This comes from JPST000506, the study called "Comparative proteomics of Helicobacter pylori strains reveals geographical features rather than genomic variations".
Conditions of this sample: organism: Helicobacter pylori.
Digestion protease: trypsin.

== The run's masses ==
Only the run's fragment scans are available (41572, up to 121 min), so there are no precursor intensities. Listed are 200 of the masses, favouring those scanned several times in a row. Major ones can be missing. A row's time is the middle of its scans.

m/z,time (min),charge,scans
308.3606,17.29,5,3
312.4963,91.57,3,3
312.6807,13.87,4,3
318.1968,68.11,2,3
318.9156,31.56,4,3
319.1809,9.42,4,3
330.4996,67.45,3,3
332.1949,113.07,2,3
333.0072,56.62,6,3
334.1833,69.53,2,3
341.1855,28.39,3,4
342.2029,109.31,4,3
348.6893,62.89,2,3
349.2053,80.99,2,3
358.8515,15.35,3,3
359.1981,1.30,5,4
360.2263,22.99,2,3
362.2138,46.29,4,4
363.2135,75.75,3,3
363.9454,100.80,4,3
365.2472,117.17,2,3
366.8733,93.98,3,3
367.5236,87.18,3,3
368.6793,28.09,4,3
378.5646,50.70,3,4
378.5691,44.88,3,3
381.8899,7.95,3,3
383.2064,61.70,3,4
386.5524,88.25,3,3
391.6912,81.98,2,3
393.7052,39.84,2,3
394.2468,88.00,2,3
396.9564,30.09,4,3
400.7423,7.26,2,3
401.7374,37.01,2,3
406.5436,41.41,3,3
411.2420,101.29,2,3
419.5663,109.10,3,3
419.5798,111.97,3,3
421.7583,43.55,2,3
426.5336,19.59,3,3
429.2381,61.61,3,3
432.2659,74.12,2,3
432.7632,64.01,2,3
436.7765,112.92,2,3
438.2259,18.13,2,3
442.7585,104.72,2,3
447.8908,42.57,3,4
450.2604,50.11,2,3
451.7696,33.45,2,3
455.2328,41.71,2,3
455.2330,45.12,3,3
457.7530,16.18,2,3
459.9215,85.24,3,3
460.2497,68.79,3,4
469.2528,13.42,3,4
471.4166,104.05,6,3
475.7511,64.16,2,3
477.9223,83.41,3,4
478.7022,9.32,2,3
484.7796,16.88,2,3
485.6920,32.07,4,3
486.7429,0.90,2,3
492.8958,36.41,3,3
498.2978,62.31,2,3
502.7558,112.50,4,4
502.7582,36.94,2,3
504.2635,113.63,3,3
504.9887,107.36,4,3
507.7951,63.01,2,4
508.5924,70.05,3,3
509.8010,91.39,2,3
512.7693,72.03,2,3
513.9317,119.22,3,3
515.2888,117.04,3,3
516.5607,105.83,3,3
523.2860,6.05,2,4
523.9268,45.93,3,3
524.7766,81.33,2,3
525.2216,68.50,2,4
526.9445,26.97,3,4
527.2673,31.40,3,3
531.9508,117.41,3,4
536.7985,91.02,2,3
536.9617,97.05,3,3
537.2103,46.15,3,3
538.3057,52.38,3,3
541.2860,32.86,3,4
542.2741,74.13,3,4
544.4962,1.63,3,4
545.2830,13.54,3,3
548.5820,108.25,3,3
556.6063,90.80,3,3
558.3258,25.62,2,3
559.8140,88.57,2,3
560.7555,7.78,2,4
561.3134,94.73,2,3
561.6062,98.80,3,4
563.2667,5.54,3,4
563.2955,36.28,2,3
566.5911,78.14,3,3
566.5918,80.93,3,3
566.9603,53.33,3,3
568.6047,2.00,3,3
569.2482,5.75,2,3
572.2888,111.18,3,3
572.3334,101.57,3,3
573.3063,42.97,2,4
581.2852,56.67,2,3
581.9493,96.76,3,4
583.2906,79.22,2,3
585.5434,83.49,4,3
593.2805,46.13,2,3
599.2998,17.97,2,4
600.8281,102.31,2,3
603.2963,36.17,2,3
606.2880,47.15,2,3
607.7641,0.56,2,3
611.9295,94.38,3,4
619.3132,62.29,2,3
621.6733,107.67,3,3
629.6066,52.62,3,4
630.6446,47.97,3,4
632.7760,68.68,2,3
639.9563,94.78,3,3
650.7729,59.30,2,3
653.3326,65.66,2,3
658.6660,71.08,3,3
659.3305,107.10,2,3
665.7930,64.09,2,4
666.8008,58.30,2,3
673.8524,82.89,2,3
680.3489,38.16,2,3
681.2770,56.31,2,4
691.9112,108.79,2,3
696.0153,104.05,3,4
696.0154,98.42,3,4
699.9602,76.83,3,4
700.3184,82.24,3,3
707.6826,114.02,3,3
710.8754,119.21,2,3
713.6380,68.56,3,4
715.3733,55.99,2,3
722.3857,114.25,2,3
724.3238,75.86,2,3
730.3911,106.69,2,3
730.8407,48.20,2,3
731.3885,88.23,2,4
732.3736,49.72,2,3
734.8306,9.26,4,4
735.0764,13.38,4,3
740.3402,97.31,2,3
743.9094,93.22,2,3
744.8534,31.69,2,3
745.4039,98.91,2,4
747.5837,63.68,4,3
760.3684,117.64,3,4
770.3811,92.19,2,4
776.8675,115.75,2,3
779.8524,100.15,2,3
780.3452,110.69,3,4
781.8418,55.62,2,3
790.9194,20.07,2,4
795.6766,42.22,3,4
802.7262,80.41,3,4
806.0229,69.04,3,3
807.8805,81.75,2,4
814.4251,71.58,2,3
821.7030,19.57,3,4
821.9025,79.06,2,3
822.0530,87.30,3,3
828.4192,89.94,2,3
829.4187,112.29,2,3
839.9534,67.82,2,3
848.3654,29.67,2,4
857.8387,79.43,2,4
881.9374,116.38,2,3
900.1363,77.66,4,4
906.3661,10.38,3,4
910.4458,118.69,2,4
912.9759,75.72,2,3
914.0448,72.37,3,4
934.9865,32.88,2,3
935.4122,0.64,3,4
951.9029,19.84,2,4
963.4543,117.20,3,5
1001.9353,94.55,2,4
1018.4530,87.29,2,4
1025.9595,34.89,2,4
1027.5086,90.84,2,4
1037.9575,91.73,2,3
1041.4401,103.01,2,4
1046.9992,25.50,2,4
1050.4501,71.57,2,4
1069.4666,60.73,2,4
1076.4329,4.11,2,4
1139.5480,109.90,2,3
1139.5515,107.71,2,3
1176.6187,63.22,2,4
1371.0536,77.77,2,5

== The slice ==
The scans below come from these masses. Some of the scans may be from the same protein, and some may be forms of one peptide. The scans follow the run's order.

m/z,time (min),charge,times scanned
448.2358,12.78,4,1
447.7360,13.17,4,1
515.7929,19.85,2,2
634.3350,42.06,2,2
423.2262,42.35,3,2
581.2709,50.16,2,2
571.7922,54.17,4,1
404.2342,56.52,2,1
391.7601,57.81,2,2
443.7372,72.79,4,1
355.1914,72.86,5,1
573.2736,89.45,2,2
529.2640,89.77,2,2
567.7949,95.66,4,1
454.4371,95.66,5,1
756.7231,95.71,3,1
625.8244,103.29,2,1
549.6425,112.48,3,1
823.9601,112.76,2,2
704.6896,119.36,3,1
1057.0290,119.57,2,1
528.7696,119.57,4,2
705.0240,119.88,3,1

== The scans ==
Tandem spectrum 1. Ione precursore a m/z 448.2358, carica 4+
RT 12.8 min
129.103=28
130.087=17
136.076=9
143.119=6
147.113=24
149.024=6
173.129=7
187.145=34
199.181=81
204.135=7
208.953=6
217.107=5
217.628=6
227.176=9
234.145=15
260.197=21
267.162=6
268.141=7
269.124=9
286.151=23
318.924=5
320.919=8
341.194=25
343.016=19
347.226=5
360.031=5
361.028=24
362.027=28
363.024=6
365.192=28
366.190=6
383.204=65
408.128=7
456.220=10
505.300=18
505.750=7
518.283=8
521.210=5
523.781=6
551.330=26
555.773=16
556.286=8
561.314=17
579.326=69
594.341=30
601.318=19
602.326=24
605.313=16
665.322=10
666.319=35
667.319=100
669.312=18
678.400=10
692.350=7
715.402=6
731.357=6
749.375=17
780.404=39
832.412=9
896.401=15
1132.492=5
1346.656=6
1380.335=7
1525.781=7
Peaks accounted for: y(1) +K 147.113, y(2) +G 204.135, y(3) +H 341.194, y(4) +D 456.220, y(6) +HV 692.350, y(7) +G 749.375, y(8) +M(ox) 896.401, y(10)++ +TI 555.773, y(11)++ +V 605.313, b(2) +ER 286.151, b(3) +P 383.204, b(5) +PV 579.326, b(6) +V 678.400, y(1)-H2O 129.103, y(1)-NH3 130.087, y(7)-H2O 731.357, y(8)-CH4SO 832.412, b(2)-H2O 268.141, b(2)-NH3 269.124, b(3)-H2O 365.192, b(5)-H2O 561.314, a(5) 551.330
Peptide: ERPPVVTIM(ox)GHVDHGK picked at isotope +2 - 99%

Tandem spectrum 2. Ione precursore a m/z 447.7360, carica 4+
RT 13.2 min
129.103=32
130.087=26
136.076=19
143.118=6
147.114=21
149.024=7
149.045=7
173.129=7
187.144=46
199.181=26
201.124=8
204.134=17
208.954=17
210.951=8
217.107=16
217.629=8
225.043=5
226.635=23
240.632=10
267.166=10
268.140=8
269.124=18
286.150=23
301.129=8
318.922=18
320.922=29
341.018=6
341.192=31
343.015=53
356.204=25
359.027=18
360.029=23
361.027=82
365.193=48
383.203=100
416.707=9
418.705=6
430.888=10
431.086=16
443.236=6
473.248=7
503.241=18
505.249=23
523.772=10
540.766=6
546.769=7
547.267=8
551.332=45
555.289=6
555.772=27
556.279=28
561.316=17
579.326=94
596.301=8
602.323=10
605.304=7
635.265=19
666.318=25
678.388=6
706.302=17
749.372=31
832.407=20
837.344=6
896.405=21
Peaks accounted for: y(1) +K 147.114, y(2) +G 204.134, y(3) +H 341.192, y(5) +VD 555.289, y(7) +GH 749.372, y(8) +M(ox) 896.405, y(9)++ +I 505.249, y(10)++ +T 555.772, y(11)++ +V 605.304, b(2) +ER 286.150, b(3) +P 383.203, b(4)++ +P 240.632, b(5) +V 579.326, b(6) +V 678.388, y(1)-H2O 129.103, y(1)-NH3 130.087, y(8)-CH4SO 832.407, y(9)-CH4SO++ 473.248, y(10)-CH4SO++ 523.772, y(10)-H2O++ 546.769, y(11)-H2O++ 596.301, b(2)-H2O 268.140, b(2)-NH3 269.124, b(3)-H2O 365.193, b(5)-H2O 561.316, a(5) 551.332, prec-H2O++++ 443.236, internal VT-CO 173.129, internal VT 201.124, y(10)-H2O++ 13C 547.267
Peptide: ERPPVVTIM(ox)GHVDHGK - 99%

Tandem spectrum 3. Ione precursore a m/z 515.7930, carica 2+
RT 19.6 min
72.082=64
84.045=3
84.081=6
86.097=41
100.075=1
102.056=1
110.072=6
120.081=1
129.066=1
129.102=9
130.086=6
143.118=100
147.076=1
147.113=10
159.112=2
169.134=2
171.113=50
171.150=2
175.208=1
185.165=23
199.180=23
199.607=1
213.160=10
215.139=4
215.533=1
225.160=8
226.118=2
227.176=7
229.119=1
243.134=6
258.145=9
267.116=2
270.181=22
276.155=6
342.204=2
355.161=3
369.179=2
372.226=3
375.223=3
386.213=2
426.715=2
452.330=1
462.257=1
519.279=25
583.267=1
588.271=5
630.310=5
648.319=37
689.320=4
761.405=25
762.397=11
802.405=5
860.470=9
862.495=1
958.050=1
Peaks accounted for: y(1) +K 147.113, y(2) +E 276.155, y(3) +V 375.223, y(4) +S 462.257, y(5) +G 519.279, y(6) +E 648.319, y(7) +L 761.405, y(8) +V 860.470, b(2) +AV 171.113, b(3) +V 270.181, y(1)-H2O 129.102, y(1)-NH3 130.086, y(2)-H2O 258.145, y(6)-H2O 630.310, a(2) 143.118, internal VL-CO 185.165, internal VL 213.160, internal LE-CO 215.139, internal VE 229.119, internal LE 243.134, internal VLE 342.204, Imm-V 72.082, Imm-E-H2O 84.045, Imm-K-NH3 84.081, Imm-L/I 86.097, Imm-E 102.056
Peptide: AVVLEGSVEK - 99%

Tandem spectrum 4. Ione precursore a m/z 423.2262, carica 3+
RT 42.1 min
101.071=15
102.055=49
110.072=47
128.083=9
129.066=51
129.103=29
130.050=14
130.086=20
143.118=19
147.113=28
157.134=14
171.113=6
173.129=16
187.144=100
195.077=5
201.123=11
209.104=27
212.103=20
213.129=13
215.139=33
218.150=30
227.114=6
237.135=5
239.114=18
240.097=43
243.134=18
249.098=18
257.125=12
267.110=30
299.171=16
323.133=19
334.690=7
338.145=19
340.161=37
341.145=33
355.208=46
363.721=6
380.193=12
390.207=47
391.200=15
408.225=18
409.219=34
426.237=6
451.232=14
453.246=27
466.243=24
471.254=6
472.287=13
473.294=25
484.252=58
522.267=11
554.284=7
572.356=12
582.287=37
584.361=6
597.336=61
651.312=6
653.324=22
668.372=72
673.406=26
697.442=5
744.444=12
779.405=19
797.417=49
Peaks accounted for: y(1) +K 147.113, y(2) +A 218.150, y(3) +H 355.208, y(4) +E 484.252, y(5) +L 597.336, y(5)++ 299.171, y(6) +A 668.372, y(6)++ 334.690, y(7) +E 797.417, b(2) +QQ 257.125, b(4) +TI 471.254, y(1)-H2O 129.103, y(1)-NH3 130.086, y(2)-NH3 201.123, y(4)-H2O 466.243, y(7)-H2O 779.405, y(7)-H2O++ 390.207, b(2)-H2O 239.114, b(2)-NH3 240.097, b(3)-H2O 340.161, b(3)-NH3 341.145, b(4)-H2O 453.246, b(5)-H2O 582.287, b(6)-H2O 653.324, a(1) 101.071, internal TI-CO 187.144, internal HA 209.104, internal TI 215.139, internal IE 243.134, internal EH-H2O 249.098, internal EH 267.110, internal EHA 338.145, internal LEH 380.193, internal ALEH 451.232, Imm-E 102.055, Imm-H 110.072
Peptide: QQTIEALEHAK - 99%

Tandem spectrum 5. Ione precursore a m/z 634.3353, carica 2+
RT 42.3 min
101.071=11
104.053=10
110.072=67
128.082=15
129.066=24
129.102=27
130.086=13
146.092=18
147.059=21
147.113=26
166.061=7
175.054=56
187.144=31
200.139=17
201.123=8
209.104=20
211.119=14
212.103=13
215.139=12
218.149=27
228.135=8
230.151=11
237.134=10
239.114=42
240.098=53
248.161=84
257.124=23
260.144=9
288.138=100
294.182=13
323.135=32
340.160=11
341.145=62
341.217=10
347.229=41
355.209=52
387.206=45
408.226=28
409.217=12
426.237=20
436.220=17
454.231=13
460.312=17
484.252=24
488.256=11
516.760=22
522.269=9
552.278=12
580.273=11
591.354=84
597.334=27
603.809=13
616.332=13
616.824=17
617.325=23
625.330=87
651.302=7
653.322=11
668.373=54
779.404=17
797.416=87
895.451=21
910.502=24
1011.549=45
Same neutral mass as scan 4, at another charge and at about the same time. Recurring here: that scan's b(2), y(1), y(2), y(3), y(4), y(5), y(6) and y(7).
Peaks accounted for: y(1) +K 147.113, y(2) +A 218.149, y(3) +H 355.209, y(4) +E 484.252, y(5) +L 597.334, y(6) +A 668.373, y(7) +E 797.416, y(8) +I 910.502, y(9) +T 1011.549, b(2) +QQ 257.124, y(1)-H2O 129.102, y(1)-NH3 130.086, y(2)-H2O 200.139, y(2)-NH3 201.123, y(7)-H2O 779.404, b(2)-H2O 239.114, b(2)-NH3 240.098, b(3)-H2O 340.160, b(3)-NH3 341.145, b(4)-NH3 454.231, b(6)-H2O 653.322, b(8)-H2O 895.451, b(9)-H2O++ 516.760, b(10)-H2O++ 552.278, a(1) 101.071, prec-H2O++ 625.330, internal TI-CO 187.144, internal HA 209.104, internal TI 215.139, Imm-H 110.072
Peptide: QQTIEALEHAK - 99%

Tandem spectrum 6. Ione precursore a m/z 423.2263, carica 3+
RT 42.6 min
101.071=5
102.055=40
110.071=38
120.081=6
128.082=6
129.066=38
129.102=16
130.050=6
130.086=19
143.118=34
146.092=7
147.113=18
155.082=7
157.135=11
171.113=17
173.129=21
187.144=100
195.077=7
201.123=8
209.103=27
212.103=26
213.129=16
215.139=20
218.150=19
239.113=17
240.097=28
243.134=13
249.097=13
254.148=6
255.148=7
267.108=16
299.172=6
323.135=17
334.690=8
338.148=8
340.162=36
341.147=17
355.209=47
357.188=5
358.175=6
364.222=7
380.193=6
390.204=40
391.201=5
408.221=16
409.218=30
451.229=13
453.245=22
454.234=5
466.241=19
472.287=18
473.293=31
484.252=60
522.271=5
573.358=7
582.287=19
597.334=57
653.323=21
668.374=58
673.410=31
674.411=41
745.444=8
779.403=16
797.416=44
The same precursor as scan 4. Recurring here: scan 4's y(2), y(3), y(4), y(5), y(5)++, y(6), y(6)++ and y(7).
Peaks accounted for: y(1) +K 147.113, y(2) +A 218.150, y(3) +H 355.209, y(4) +E 484.252, y(5) +L 597.334, y(5)++ 299.172, y(6) +A 668.374, y(6)++ 334.690, y(7) +E 797.416, b(3) +QQT 358.175, y(1)-H2O 129.102, y(1)-NH3 130.086, y(2)-NH3 201.123, y(4)-H2O 466.241, y(7)-H2O 779.403, y(7)-H2O++ 390.204, b(2)-H2O 239.113, b(2)-NH3 240.097, b(3)-H2O 340.162, b(3)-NH3 341.147, b(4)-H2O 453.245, b(4)-NH3 454.234, b(5)-H2O 582.287, b(6)-H2O 653.323, a(1) 101.071, internal TI-CO 187.144, internal HA 209.103, internal TI 215.139, internal IE 243.134, internal EH-H2O 249.097, internal EH 267.108, internal EHA 338.148, internal LEH 380.193, internal ALEH 451.229, Imm-E 102.055, Imm-H 110.071
Peptide: QQTIEALEHAK - 99%

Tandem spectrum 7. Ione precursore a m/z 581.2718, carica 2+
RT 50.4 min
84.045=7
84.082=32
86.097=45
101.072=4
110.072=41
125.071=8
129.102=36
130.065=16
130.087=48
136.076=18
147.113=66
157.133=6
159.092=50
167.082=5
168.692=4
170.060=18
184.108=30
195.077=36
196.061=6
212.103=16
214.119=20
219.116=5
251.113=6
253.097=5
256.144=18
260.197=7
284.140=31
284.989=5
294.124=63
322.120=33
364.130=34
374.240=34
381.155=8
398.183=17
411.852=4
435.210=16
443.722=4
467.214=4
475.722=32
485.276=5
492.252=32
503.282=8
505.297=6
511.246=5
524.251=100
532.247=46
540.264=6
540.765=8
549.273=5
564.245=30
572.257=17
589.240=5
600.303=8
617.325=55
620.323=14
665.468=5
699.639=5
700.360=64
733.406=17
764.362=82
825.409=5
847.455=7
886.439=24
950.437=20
Peaks accounted for: y(1) +K 147.113, y(2) +I 260.197, y(4) +GG 374.240, y(5) +E 503.282, y(6) +N 617.325, y(7) +M(ox) 764.362, y(8) +W 950.437, y(8)++ 475.722, y(9)++ +P 524.251, b(2) +NP 212.103, b(3) +W 398.183, y(1)-H2O 129.102, y(1)-NH3 130.087, y(5)-H2O 485.276, y(6)-NH3 600.303, y(7)-CH4SO 700.360, y(8)-CH4SO 886.439, y(8)-CH4SO++ 443.722, y(8)-NH3++ 467.214, y(9)-CH4SO++ 492.252, b(2)-NH3 195.077, b(3)-NH3 381.155, a(2) 184.108, prec-CH4SO++ 549.273, internal PW-CO 256.144, internal PW 284.140, Imm-E-H2O 84.045, Imm-K-NH3 84.082, Imm-L/I 86.097, Imm-W 159.092
Peptide: NPWM(ox)NEGGIK - 99%

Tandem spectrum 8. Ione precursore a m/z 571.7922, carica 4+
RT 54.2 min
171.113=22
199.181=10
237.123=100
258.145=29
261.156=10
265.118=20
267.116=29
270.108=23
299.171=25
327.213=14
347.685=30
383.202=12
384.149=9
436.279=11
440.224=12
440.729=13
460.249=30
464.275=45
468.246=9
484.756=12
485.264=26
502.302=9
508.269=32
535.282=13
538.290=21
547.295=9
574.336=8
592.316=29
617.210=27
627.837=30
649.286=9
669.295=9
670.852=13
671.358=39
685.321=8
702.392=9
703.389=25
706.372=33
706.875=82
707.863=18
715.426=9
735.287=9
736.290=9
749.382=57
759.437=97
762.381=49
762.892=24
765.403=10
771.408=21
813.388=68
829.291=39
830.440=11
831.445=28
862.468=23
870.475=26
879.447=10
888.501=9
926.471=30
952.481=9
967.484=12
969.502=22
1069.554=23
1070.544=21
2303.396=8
Peaks accounted for: y(5) 685.321, y(7) +GA 813.388, y(8) +I 926.471, b(3) +RVA 327.213, b(4) +H 464.275, b(6)++ +TE 347.685, b(7) +A 765.403, b(7)++ 383.202, b(9) +GG 879.447, b(9)++ 440.224, b(11)++ +IT 547.295, y(2)-H2O 258.145, y(7)-CH4SO 749.382, y(8)-CH4SO 862.468, b(11)-H2O++ 538.290, b(13)-H2O++ 670.852, a(4) 436.279, internal AGGI 299.171, b(9)++ 13C 440.729
Peptide: RVAHTEAGGITQHIGAYM(ox)VEK - 90%

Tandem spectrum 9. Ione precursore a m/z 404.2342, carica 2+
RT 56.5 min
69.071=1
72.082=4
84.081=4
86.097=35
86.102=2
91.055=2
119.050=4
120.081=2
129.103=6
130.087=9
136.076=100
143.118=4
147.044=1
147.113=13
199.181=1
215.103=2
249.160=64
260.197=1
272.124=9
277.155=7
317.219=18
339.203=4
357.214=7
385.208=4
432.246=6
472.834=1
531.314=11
Peaks accounted for: y(1) +K 147.113, y(2) +I 260.197, y(3) +G 317.219, y(4) +D 432.246, y(5) +V 531.314, b(2) +YI 277.155, y(1)-H2O 129.103, y(1)-NH3 130.087, a(2) 249.160, internal VD 215.103, internal VDG 272.124, internal IVDG 385.208, Imm-V 72.082, Imm-K-NH3 84.081, Imm-L/I 86.097, Imm-Y 136.076
Peptide: YIVDGIK - 99%

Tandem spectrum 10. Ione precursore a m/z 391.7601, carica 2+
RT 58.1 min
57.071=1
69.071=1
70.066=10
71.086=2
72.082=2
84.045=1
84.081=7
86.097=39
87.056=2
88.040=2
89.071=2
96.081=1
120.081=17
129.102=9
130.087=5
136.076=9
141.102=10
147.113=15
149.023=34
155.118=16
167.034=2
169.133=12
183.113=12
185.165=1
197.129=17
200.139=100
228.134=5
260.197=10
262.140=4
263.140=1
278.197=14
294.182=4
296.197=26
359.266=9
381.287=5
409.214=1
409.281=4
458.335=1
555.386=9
Peaks accounted for: y(1) +K 147.113, y(2) +I 260.197, y(3) +V 359.266, y(4) +V 458.335, y(5) +P 555.386, y(5)++ 278.197, b(2) +NI 228.134, y(1)-H2O 129.102, y(1)-NH3 130.087, a(1) 87.056, a(2) 200.139, internal PV-CO 169.133, internal PV 197.129, internal PVV 296.197, internal IPVV 409.281, Imm-P 70.066, Imm-V 72.082, Imm-K-NH3 84.081, Imm-L/I 86.097
Peptide: NIPVVIK - 99%

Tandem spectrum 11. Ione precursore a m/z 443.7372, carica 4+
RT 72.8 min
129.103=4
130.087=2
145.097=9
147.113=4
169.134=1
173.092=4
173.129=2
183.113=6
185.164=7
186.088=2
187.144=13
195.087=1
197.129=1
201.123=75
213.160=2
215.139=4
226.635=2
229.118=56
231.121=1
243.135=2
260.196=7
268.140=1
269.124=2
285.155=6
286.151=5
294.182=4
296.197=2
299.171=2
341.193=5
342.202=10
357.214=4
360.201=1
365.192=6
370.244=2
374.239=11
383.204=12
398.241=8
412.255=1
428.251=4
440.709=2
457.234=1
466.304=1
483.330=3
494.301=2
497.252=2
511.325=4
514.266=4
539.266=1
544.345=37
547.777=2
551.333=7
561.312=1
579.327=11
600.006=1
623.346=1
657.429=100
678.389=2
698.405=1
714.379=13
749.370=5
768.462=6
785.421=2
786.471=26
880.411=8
Against scan 2, this peptide measures about 16.00 Da lighter. Recurring here: scan 2's b(2), b(3), b(5), b(6), y(1), y(3) and y(7). Moved by the same mass, divided by the ion's charge: scan 2's y(8) to 880.411, y(9)++ to 497.252, y(10)++ to 547.777.
Peaks accounted for: y(1) +K 147.113, y(3) +HG 341.193, y(7) 749.370, y(8) +M 880.411, y(8)++ 440.709, y(9)++ +I 497.252, y(10)++ +T 547.777, b(2) +ER 286.151, b(3) +P 383.204, b(5) +PV 579.327, b(6) +V 678.389, y(1)-H2O 129.103, y(1)-NH3 130.087, y(10)-NH3++ 539.266, b(2)-H2O 268.140, b(2)-NH3 269.124, b(3)-H2O 365.192, b(5)-H2O 561.312, a(5) 551.333
Peptide: ERPPVVTIMGHVDHGK - 90%
Further peaks fit a co-eluting peptide: VELVANLK, charge 2, m/z 443.27; its peaks: b(2) 229.118, y(2) 260.196, b(3) 342.202, y(3) 374.239, y(5) 544.345, y(6) 657.429, y(7) 786.471

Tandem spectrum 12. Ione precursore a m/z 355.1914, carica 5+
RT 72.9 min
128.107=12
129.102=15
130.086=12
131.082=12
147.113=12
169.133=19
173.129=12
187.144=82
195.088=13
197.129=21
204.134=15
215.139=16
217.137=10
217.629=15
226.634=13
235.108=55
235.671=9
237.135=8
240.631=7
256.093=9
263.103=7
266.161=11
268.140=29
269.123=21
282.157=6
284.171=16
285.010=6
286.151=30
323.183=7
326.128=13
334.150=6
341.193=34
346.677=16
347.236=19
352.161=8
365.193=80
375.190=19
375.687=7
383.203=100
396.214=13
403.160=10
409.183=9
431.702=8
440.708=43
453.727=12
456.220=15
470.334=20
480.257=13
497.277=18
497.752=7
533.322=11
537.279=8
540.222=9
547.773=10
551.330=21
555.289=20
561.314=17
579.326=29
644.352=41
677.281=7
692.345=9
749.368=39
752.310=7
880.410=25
Same neutral mass as scan 11, at another charge and at about the same time. The peaks in common include that scan's b(3), b(5), y(1), y(3), y(7), y(8), y(8)++ and y(10)++.
Peaks accounted for: y(1) +K 147.113, y(2) +G 204.134, y(3) +H 341.193, y(4) +D 456.220, y(5) +V 555.289, y(6) +H 692.345, y(6)++ 346.677, y(7) +G 749.368, y(7)++ 375.190, y(8) +M 880.410, y(8)++ 440.708, y(10)++ +TI 547.773, b(2) +ER 286.151, b(3) +P 383.203, b(4) +P 480.257, b(4)++ 240.631, b(5) +V 579.326, y(1)-H2O 129.102, y(1)-NH3 130.086, y(3)-H2O 323.183, y(5)-H2O 537.279, y(8)-H2O++ 431.702, b(2)-H2O 268.140, b(2)-NH3 269.123, b(3)-H2O 365.193, b(5)-H2O 561.314, a(5) 551.330, internal PV-CO 169.133, internal TI-CO 187.144, internal GH 195.088, internal PV 197.129, internal TI 215.139, internal HV 237.135, internal MGH 326.128, internal HVD 352.161, internal GHVD 409.183
Peptide: ERPPVVTIMGHVDHGK - 99%

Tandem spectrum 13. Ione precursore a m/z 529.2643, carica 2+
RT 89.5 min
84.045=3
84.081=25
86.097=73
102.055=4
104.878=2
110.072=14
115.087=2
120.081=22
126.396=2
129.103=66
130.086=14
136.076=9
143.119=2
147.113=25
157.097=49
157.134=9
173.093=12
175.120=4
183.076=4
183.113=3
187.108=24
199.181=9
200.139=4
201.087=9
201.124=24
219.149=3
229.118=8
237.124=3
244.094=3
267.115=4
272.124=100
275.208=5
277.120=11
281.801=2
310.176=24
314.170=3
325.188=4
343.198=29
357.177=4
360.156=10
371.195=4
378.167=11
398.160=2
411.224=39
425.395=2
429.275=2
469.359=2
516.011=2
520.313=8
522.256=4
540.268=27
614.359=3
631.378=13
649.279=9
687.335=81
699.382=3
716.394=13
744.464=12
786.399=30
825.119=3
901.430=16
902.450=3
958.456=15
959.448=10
Peaks accounted for: y(1) +K 147.113, y(2) +Y 310.176, y(3) +T 411.224, y(4) +E 540.268, y(5) +F 687.335, y(6) +V 786.399, y(7) +D 901.430, y(8) +G 958.456, b(2) +VG 157.097, b(3) +D 272.124, b(4) +V 371.195, y(1)-NH3 130.086, y(4)-H2O 522.256, a(2) 129.103, a(4) 343.198, internal FE 277.120, internal FET-H2O 360.156, internal FET 378.167, Imm-E-H2O 84.045, Imm-K-NH3 84.081, Imm-E 102.055, Imm-F 120.081, Imm-Y 136.076
Peptide: VGDVFETYK - 99%

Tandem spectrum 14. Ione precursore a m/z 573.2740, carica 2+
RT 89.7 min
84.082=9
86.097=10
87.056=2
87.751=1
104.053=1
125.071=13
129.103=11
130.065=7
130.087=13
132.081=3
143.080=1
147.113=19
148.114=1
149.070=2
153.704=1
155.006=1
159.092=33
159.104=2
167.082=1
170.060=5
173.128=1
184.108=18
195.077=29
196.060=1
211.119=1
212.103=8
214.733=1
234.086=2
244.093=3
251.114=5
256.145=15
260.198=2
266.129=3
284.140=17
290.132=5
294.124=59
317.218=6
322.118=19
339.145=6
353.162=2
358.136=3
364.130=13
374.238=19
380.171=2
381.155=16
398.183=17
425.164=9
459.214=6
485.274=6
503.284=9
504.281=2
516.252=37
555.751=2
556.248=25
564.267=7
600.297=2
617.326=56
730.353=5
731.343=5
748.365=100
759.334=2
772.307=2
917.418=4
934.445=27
Compared with scan 7, this peptide measures about 16.00 Da lighter. Shared peaks include scan 7's b(2), b(3), y(1), y(2), y(4), y(5) and y(6). Shifted by that mass, divided by the ion's charge: that scan's y(7) to 748.365, y(8) to 934.445, y(9)++ to 516.252.
Peaks accounted for: y(1) +K 147.113, y(2) +I 260.198, y(3) +G 317.218, y(4) +G 374.238, y(5) +E 503.284, y(6) +N 617.326, y(7) +M 748.365, y(8) +W 934.445, y(9)++ +P 516.252, b(2) +NP 212.103, b(3) +W 398.183, b(6) +MNE 772.307, y(1)-H2O 129.103, y(1)-NH3 130.087, y(5)-H2O 485.274, y(6)-NH3 600.297, y(7)-H2O 730.353, y(7)-NH3 731.343, y(8)-NH3 917.418, y(8)-NH3++ 459.214, b(2)-NH3 195.077, b(3)-H2O 380.171, b(3)-NH3 381.155, a(1) 87.056, a(2) 184.108, prec-H2O++ 564.267, internal NE 244.093, internal PW-CO 256.145, internal PW 284.140, internal NEGG 358.136, Imm-K-NH3 84.082, Imm-L/I 86.097, Imm-M 104.053, Imm-W 159.092, y(1) 13C 148.114
Peptide: NPWMNEGGIK - 99%

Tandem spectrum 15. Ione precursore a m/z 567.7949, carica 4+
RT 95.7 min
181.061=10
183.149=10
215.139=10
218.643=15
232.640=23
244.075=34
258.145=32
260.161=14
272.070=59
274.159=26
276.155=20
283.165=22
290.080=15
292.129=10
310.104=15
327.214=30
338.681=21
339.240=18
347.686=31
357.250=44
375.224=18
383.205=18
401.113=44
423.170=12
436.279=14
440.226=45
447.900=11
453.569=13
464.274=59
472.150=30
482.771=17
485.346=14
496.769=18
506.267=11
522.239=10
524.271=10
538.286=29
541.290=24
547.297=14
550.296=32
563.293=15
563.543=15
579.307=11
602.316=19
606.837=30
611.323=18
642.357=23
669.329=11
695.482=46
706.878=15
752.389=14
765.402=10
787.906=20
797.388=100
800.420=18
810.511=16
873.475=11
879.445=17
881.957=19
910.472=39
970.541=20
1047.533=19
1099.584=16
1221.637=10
Against scan 8, the neutral mass is about 15.99 Da lighter. The peaks in common include scan 8's b(3), b(4), b(6)++, b(7), b(7)++, b(9), b(9)++ and b(11)++. Moved by the same mass: that scan's y(5) to 669.329, y(7) to 797.388, y(8) to 910.472.
Peaks accounted for: y(2) +EK 276.155, y(3) +V 375.224, y(4) +M 506.267, y(5) +Y 669.329, y(7) +GA 797.388, y(8) +I 910.472, y(9) +H 1047.533, y(9)++ 524.271, y(14)++ 752.389, y(15)++ +A 787.906, b(3) +RVA 327.214, b(4) +H 464.274, b(4)++ 232.640, b(5)++ +T 283.165, b(6)++ +E 347.686, b(7) +A 765.402, b(7)++ 383.205, b(9) +GG 879.445, b(9)++ 440.226, b(10)++ +I 496.769, b(11)++ +T 547.297, b(12) +Q 1221.637, b(12)++ 611.323, b(13)+++ +H 453.569, b(16)++ +IGA 800.420, b(17)++ +Y 881.957, y(2)-H2O 258.145, b(5)-H2O++ 274.159, b(6)-H2O++ 338.681, b(11)-H2O++ 538.286, b(12)-H2O++ 602.316, a(4) 436.279, prec-H2O++++ 563.293, prec-NH3++++ 563.543, internal IT 215.139, internal GAY 292.129, internal GAYM 423.170
Peptide: RVAHTEAGGITQHIGAYMVEK - 99%

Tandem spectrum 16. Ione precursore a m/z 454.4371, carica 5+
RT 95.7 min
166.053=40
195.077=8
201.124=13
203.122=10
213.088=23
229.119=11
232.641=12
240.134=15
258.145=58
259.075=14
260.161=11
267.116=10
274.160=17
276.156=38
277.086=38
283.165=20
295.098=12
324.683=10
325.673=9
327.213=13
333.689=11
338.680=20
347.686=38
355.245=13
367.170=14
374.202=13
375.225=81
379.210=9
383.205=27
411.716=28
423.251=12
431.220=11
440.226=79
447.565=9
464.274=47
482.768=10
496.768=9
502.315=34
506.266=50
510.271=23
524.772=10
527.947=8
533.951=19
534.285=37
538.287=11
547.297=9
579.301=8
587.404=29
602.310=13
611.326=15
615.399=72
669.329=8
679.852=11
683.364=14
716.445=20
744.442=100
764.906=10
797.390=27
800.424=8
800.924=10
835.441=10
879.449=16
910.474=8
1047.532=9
The same neutral mass as scan 15, at another charge and at about the same time. The peaks in common include that scan's b(16)++, y(2), y(3), y(4), y(5), y(7), y(8) and y(9).
Peaks accounted for: y(2) +EK 276.156, y(3) +V 375.225, y(4) +M 506.266, y(5) +Y 669.329, y(7) +GA 797.390, y(8) +I 910.474, y(9) +H 1047.532, b(3) +RVA 327.213, b(4) +H 464.274, b(4)++ 232.641, b(5)++ +T 283.165, b(6)++ +E 347.686, b(7)++ +A 383.205, b(8)++ +G 411.716, b(9) +G 879.449, b(9)++ 440.226, b(10)++ +I 496.768, b(11)++ +T 547.297, b(12)++ +Q 611.326, b(13)++ +H 679.852, b(15)++ +IG 764.906, b(15)+++ 510.271, b(16)++ +A 800.424, b(16)+++ 533.951, y(2)-H2O 258.145, b(5)-H2O++ 274.160, b(6)-H2O++ 338.680, b(7)-H2O++ 374.202, b(9)-H2O++ 431.220, b(11)-H2O++ 538.287, internal VE-CO 201.124, internal VE 229.119, internal QHI 379.210, b(16)++ 13C 800.924
Peptide: RVAHTEAGGITQHIGAYMVEK - 99%

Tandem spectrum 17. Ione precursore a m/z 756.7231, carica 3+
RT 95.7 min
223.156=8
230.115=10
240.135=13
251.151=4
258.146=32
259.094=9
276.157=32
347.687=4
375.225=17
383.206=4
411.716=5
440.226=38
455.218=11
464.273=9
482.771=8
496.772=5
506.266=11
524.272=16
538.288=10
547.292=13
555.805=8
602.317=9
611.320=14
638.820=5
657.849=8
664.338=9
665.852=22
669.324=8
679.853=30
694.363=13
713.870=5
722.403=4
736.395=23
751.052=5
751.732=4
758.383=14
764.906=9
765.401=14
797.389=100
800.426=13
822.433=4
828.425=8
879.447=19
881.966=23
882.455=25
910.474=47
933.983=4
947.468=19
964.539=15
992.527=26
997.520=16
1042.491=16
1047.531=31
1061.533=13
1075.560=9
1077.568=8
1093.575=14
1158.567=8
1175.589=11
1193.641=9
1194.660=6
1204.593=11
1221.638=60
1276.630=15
The same neutral mass as scan 16, in a different charge state and at about the same time. The peaks in common include scan 16's b(16)++, y(2), y(3), y(4), y(5), y(7), y(8) and y(9).
Peaks accounted for: y(2) +EK 276.157, y(3) +V 375.225, y(4) +M 506.266, y(5) +Y 669.324, y(7) +GA 797.389, y(8) +I 910.474, y(9) +H 1047.531, y(9)++ 524.272, y(10) +Q 1175.589, y(11) +T 1276.630, y(11)++ 638.820, b(4) 464.273, b(6) +TE 694.363, b(6)++ 347.687, b(7) +A 765.401, b(7)++ 383.206, b(8) +G 822.433, b(8)++ 411.716, b(9) +G 879.447, b(9)++ 440.226, b(10) +I 992.527, b(10)++ 496.772, b(11) +T 1093.575, b(11)++ 547.292, b(12) +Q 1221.638, b(12)++ 611.320, b(13)++ +H 679.853, b(14)++ +I 736.395, b(15)++ +G 764.906, b(16)++ +A 800.426, b(17)++ +Y 881.966, b(18)++ +M 947.468, b(20)++ +VE 1061.533, y(2)-H2O 258.146, y(10)-NH3 1158.567, b(11)-H2O 1075.560, b(11)-H2O++ 538.288, b(12)-H2O++ 602.317, a(10) 964.539, a(12) 1193.641, prec-NH3+++ 751.052, internal HI-CO 223.156, internal TQ 230.115, internal HI 251.151
Peptide: RVAHTEAGGITQHIGAYMVEK - 99%

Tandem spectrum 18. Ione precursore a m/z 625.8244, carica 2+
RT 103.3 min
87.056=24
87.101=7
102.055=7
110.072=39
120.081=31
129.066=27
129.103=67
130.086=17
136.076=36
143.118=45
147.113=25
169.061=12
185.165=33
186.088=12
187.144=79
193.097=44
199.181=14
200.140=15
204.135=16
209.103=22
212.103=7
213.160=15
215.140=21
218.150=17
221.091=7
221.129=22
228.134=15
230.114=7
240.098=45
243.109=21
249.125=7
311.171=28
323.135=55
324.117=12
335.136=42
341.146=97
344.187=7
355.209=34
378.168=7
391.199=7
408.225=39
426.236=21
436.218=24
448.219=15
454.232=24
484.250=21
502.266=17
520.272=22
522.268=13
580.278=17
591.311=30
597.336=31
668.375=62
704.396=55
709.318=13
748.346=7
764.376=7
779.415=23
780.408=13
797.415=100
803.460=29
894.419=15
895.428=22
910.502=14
Against scan 5, this peptide measures about 17.02 Da lighter. Recurring here: scan 5's y(1), y(2), y(3), y(4), y(5), y(6), y(7) and y(8). Shifted by that mass: that scan's b(2) to 240.098.
Peaks accounted for: y(1) +K 147.113, y(2) +A 218.150, y(3) +H 355.209, y(4) +E 484.250, y(5) +L 597.336, y(6) +A 668.375, y(7) +E 797.415, y(8) +I 910.502, b(2) +(pyro)-QQ 240.098, b(3) +T 341.146, b(4) +I 454.232, y(1)-H2O 129.103, y(1)-NH3 130.086, y(2)-H2O 200.140, b(3)-H2O 323.135, b(3)-NH3 324.117, b(4)-H2O 436.218, a(2) 212.103, a(4) 426.236, Imm-E 102.055, Imm-H 110.072
Peptide: (pyro)-QQTIEALEHAK - 99%

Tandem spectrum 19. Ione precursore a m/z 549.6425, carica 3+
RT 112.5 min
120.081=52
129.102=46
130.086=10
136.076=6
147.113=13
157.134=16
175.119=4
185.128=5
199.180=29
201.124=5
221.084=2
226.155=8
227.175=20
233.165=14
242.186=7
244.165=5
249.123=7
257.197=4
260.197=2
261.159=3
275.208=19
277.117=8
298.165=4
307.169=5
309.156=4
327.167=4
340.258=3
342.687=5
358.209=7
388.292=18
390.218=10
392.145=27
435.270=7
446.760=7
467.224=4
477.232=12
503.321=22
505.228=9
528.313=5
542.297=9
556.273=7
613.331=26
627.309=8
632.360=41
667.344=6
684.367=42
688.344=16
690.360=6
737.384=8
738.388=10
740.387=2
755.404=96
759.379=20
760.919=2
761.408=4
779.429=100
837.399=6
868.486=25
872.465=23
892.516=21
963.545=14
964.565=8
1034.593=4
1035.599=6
Peaks accounted for: y(1) +K 147.113, y(2) +K 275.208, y(3) +I 388.292, y(4) +D 503.321, y(5) +E 632.360, y(6) +F 779.429, y(6)++ 390.218, y(7) +I 892.516, y(7)++ 446.760, y(8) +A 963.545, y(9) +A 1034.593, b(2) +KP 226.155, b(5) +TQS 542.297, b(6) +A 613.331, b(6)++ 307.169, b(7) +A 684.367, b(7)++ 342.687, b(8) +A 755.404, b(9) +I 868.486, y(1)-H2O 129.102, y(1)-NH3 130.086, y(2)-H2O 257.197, b(6)-H2O++ 298.165, b(7)-NH3 667.344, internal AI-CO 157.134, internal AI 185.128, internal IF-CO 233.165, internal IK 242.186, internal FE-CO 249.123, internal IF 261.159, internal FE 277.117, internal PTQ-H2O 309.156, internal PTQ 327.167, internal FED 392.145, internal IFED 505.228, internal PTQSAA 556.273, Imm-F 120.081
Peptide: KPTQSAAAIFEDIKK - 99%
Further peaks fit a co-eluting peptide: LLLAC(cam)GINPK, charge 2, m/z 549.82; its peaks: b(2) 227.175, y(2) 244.165, b(3) 340.258, y(3) 358.209, y(5) 528.313, y(6) 688.344, y(7) 759.379, y(8) 872.465

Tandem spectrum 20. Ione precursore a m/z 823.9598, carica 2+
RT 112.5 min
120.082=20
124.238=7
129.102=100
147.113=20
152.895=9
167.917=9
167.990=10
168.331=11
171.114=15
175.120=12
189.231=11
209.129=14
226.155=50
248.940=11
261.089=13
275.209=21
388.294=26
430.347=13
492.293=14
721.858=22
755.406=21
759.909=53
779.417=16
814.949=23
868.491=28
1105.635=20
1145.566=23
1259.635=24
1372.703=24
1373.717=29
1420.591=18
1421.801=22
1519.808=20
Same neutral mass as scan 19, in a different charge state and at about the same time. Recurring here: that scan's b(2), b(8), b(9), y(1), y(2), y(3) and y(6).
Peaks accounted for: y(1) +K 147.113, y(2) +K 275.209, y(3) +I 388.294, y(6) +FED 779.417, y(10) 1105.635, y(14)++ 759.909, b(2) +KP 226.155, b(8) 755.406, b(9) +I 868.491, b(12) +FED 1259.635, b(13) +I 1372.703, y(1)-H2O 129.102, b(2)-NH3 209.129, prec-H2O++ 814.949, Imm-F 120.082, b(13) 13C 1373.717
Peptide: KPTQSAAAIFEDIKK - 99%

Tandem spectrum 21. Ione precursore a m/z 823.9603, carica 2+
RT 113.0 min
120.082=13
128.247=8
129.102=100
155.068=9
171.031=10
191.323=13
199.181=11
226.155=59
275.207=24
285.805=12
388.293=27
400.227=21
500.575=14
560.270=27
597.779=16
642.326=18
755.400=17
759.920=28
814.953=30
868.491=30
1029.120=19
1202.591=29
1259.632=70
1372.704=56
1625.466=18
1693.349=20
Same neutral mass as scan 19, in a different charge state. Recurring here: scan 19's b(2), b(8), b(9), y(2) and y(3).
Peaks accounted for: y(2) +KK 275.207, y(3) +I 388.293, y(14)++ 759.920, b(2) +KP 226.155, b(8) 755.400, b(9) +I 868.491, b(12) +FED 1259.632, b(13) +I 1372.704, y(1)-H2O 129.102, prec-H2O++ 814.953, Imm-F 120.082
Peptide: KPTQSAAAIFEDIKK - 90%

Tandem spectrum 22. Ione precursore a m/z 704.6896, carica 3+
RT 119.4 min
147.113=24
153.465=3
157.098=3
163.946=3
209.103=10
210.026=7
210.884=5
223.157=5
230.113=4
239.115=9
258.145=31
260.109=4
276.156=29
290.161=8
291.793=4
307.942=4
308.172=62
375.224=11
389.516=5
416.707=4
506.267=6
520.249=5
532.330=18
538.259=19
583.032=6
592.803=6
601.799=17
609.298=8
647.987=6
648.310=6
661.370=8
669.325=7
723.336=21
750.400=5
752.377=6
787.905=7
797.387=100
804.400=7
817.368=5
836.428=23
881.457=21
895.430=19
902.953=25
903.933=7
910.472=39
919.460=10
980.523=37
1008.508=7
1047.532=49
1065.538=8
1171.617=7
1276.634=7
Compared with scan 17, this peptide measures about 156.10 Da lighter. Recurring here: that scan's y(2), y(3), y(4), y(5), y(7), y(8), y(9) and y(11). Moved by the same mass: that scan's b(4) to 308.172 (b(3) here), b(6) to 538.259 (b(5) here), b(7) to 609.298 (b(6) here), b(9) to 723.336 (b(8) here), b(10) to 836.428 (b(9) here).
Peaks accounted for: y(1) +K 147.113, y(2) +E 276.156, y(3) +V 375.224, y(4) +M 506.267, y(5) +Y 669.325, y(7) +GA 797.387, y(8) +I 910.472, y(9) +H 1047.532, y(11) +TQ 1276.634, y(14)++ +GGI 752.377, y(15)++ +A 787.905, y(17)++ +TE 902.953, y(18)+++ +H 647.987, b(3) +VAH 308.172, b(5) +TE 538.259, b(6) +A 609.298, b(8) +GG 723.336, b(9) +I 836.428, b(11) +TQ 1065.538, b(12)++ +H 601.799, y(2)-H2O 258.145, b(3)-H2O 290.161, b(5)-H2O 520.249, b(7)-H2O 648.310, b(10)-H2O 919.460, b(12)-H2O++ 592.803, internal AH 209.103, internal TQ 230.113, internal HT 239.115
Peptide: VAHTEAGGITQHIGAYMVEK - 99%

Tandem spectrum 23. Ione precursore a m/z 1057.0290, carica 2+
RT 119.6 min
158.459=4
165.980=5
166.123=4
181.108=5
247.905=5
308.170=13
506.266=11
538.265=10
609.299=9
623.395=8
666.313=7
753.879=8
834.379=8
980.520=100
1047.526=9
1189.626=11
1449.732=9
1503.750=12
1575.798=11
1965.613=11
Peaks accounted for: y(4) 506.266, y(9) 1047.526, y(14) 1503.750, b(3) +VAH 308.170, b(5) +TE 538.265, b(6) +A 609.299, b(7) +G 666.313
Peptide: VAHTEAGGITQHIGAYMVEK picked at isotope +1 - 90%

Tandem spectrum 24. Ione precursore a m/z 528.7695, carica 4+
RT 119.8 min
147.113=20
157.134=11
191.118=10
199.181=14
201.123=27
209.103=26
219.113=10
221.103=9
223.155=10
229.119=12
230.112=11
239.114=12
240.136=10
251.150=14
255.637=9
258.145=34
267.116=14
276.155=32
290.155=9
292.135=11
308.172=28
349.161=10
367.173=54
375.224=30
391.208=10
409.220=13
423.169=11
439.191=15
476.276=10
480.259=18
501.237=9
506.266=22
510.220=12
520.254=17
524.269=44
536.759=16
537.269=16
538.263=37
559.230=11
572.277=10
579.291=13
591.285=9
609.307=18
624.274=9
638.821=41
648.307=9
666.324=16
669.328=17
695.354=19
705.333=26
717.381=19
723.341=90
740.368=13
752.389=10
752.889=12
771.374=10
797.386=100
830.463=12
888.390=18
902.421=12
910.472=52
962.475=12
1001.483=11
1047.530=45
The same neutral mass as scan 22, in a different charge state and at about the same time. Shared peaks include that scan's y(2), y(3), y(4), y(5), y(7), y(8), y(9) and y(14)++.
Peaks accounted for: y(1) +K 147.113, y(2) +E 276.155, y(3) +V 375.224, y(4) +M 506.266, y(5) +Y 669.328, y(6) +A 740.368, y(7) +G 797.386, y(8) +I 910.472, y(9) +H 1047.530, y(9)++ 524.269, y(11)++ +TQ 638.821, y(14)++ +GGI 752.389, b(3) +VAH 308.172, b(4) +T 409.220, b(5) +E 538.263, b(7) +AG 666.324, b(8) +G 723.341, y(2)-H2O 258.145, y(10)-H2O++ 579.291, y(18)-H2O++ 962.475, b(4)-H2O 391.208, b(5)-H2O 520.254, b(6)-H2O 591.285, b(7)-H2O 648.307, b(8)-H2O 705.333, internal VE-CO 201.123, internal AH 209.103, internal HT-H2O 221.103, internal HI-CO 223.155, internal VE 229.119, internal TQ 230.112, internal HT 239.114, internal HI 251.150, internal TQH-H2O 349.161, internal TQH 367.173, internal GAYM 423.169, internal AHTE 439.191, internal ITQH 480.259, y(14)++ 13C 752.889
Peptide: VAHTEAGGITQHIGAYMVEK - 99%

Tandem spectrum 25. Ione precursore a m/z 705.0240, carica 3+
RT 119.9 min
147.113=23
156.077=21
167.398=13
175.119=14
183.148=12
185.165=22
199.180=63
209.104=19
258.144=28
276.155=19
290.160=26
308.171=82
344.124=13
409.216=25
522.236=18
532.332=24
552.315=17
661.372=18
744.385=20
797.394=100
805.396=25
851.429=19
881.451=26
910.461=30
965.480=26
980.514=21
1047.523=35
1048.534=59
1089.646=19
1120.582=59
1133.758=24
Peaks accounted for: y(1) +K 147.113, y(2) +E 276.155, y(7) 797.394, y(8) +I 910.461, y(9) +H 1047.523, b(3) +VAH 308.171, b(4) +T 409.216, y(2)-H2O 258.144, b(3)-H2O 290.160, y(9) 13C 1048.534
Peptide: VAHTEAGGITQHIGAYMVEK picked at isotope +1 - 90%

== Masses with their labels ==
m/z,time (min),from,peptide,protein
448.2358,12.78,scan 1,ERPPVVTIM(ox)GHVDHGK picked at isotope +2,infB
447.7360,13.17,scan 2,ERPPVVTIM(ox)GHVDHGK,infB
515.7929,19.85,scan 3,AVVLEGSVEK,infB
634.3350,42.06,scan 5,QQTIEALEHAK,infB
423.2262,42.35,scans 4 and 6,QQTIEALEHAK,infB
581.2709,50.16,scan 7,NPWM(ox)NEGGIK,a variant or close relative of infB
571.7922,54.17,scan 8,RVAHTEAGGITQHIGAYM(ox)VEK,infB
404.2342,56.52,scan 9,YIVDGIK,infB
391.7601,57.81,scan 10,NIPVVIK,infB
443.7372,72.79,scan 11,ERPPVVTIMGHVDHGK,infB
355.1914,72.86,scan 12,ERPPVVTIMGHVDHGK,infB
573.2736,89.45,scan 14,NPWMNEGGIK,a variant or close relative of infB
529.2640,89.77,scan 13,VGDVFETYK,infB
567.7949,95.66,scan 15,RVAHTEAGGITQHIGAYMVEK,infB
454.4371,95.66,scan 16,RVAHTEAGGITQHIGAYMVEK,infB
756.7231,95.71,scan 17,RVAHTEAGGITQHIGAYMVEK,infB
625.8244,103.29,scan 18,(pyro)-QQTIEALEHAK,infB
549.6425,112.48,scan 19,KPTQSAAAIFEDIKK,infB
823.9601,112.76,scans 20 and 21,KPTQSAAAIFEDIKK,infB
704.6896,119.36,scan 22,VAHTEAGGITQHIGAYMVEK,infB
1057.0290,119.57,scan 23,VAHTEAGGITQHIGAYMVEK picked at isotope +1,infB
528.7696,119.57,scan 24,VAHTEAGGITQHIGAYMVEK,infB
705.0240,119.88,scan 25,VAHTEAGGITQHIGAYMVEK picked at isotope +1,infB

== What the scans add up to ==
- Scans 1, 2, 3, 4, 5, 6, 7, 8, 9, 10, 11, 12, 13, 14, 15, 16, 17, 18, 19, 20, 21, 22, 23, 24 and 25: 10 peptides of Translation initiation factor IF-2 (infB, P55972) or of its close relatives.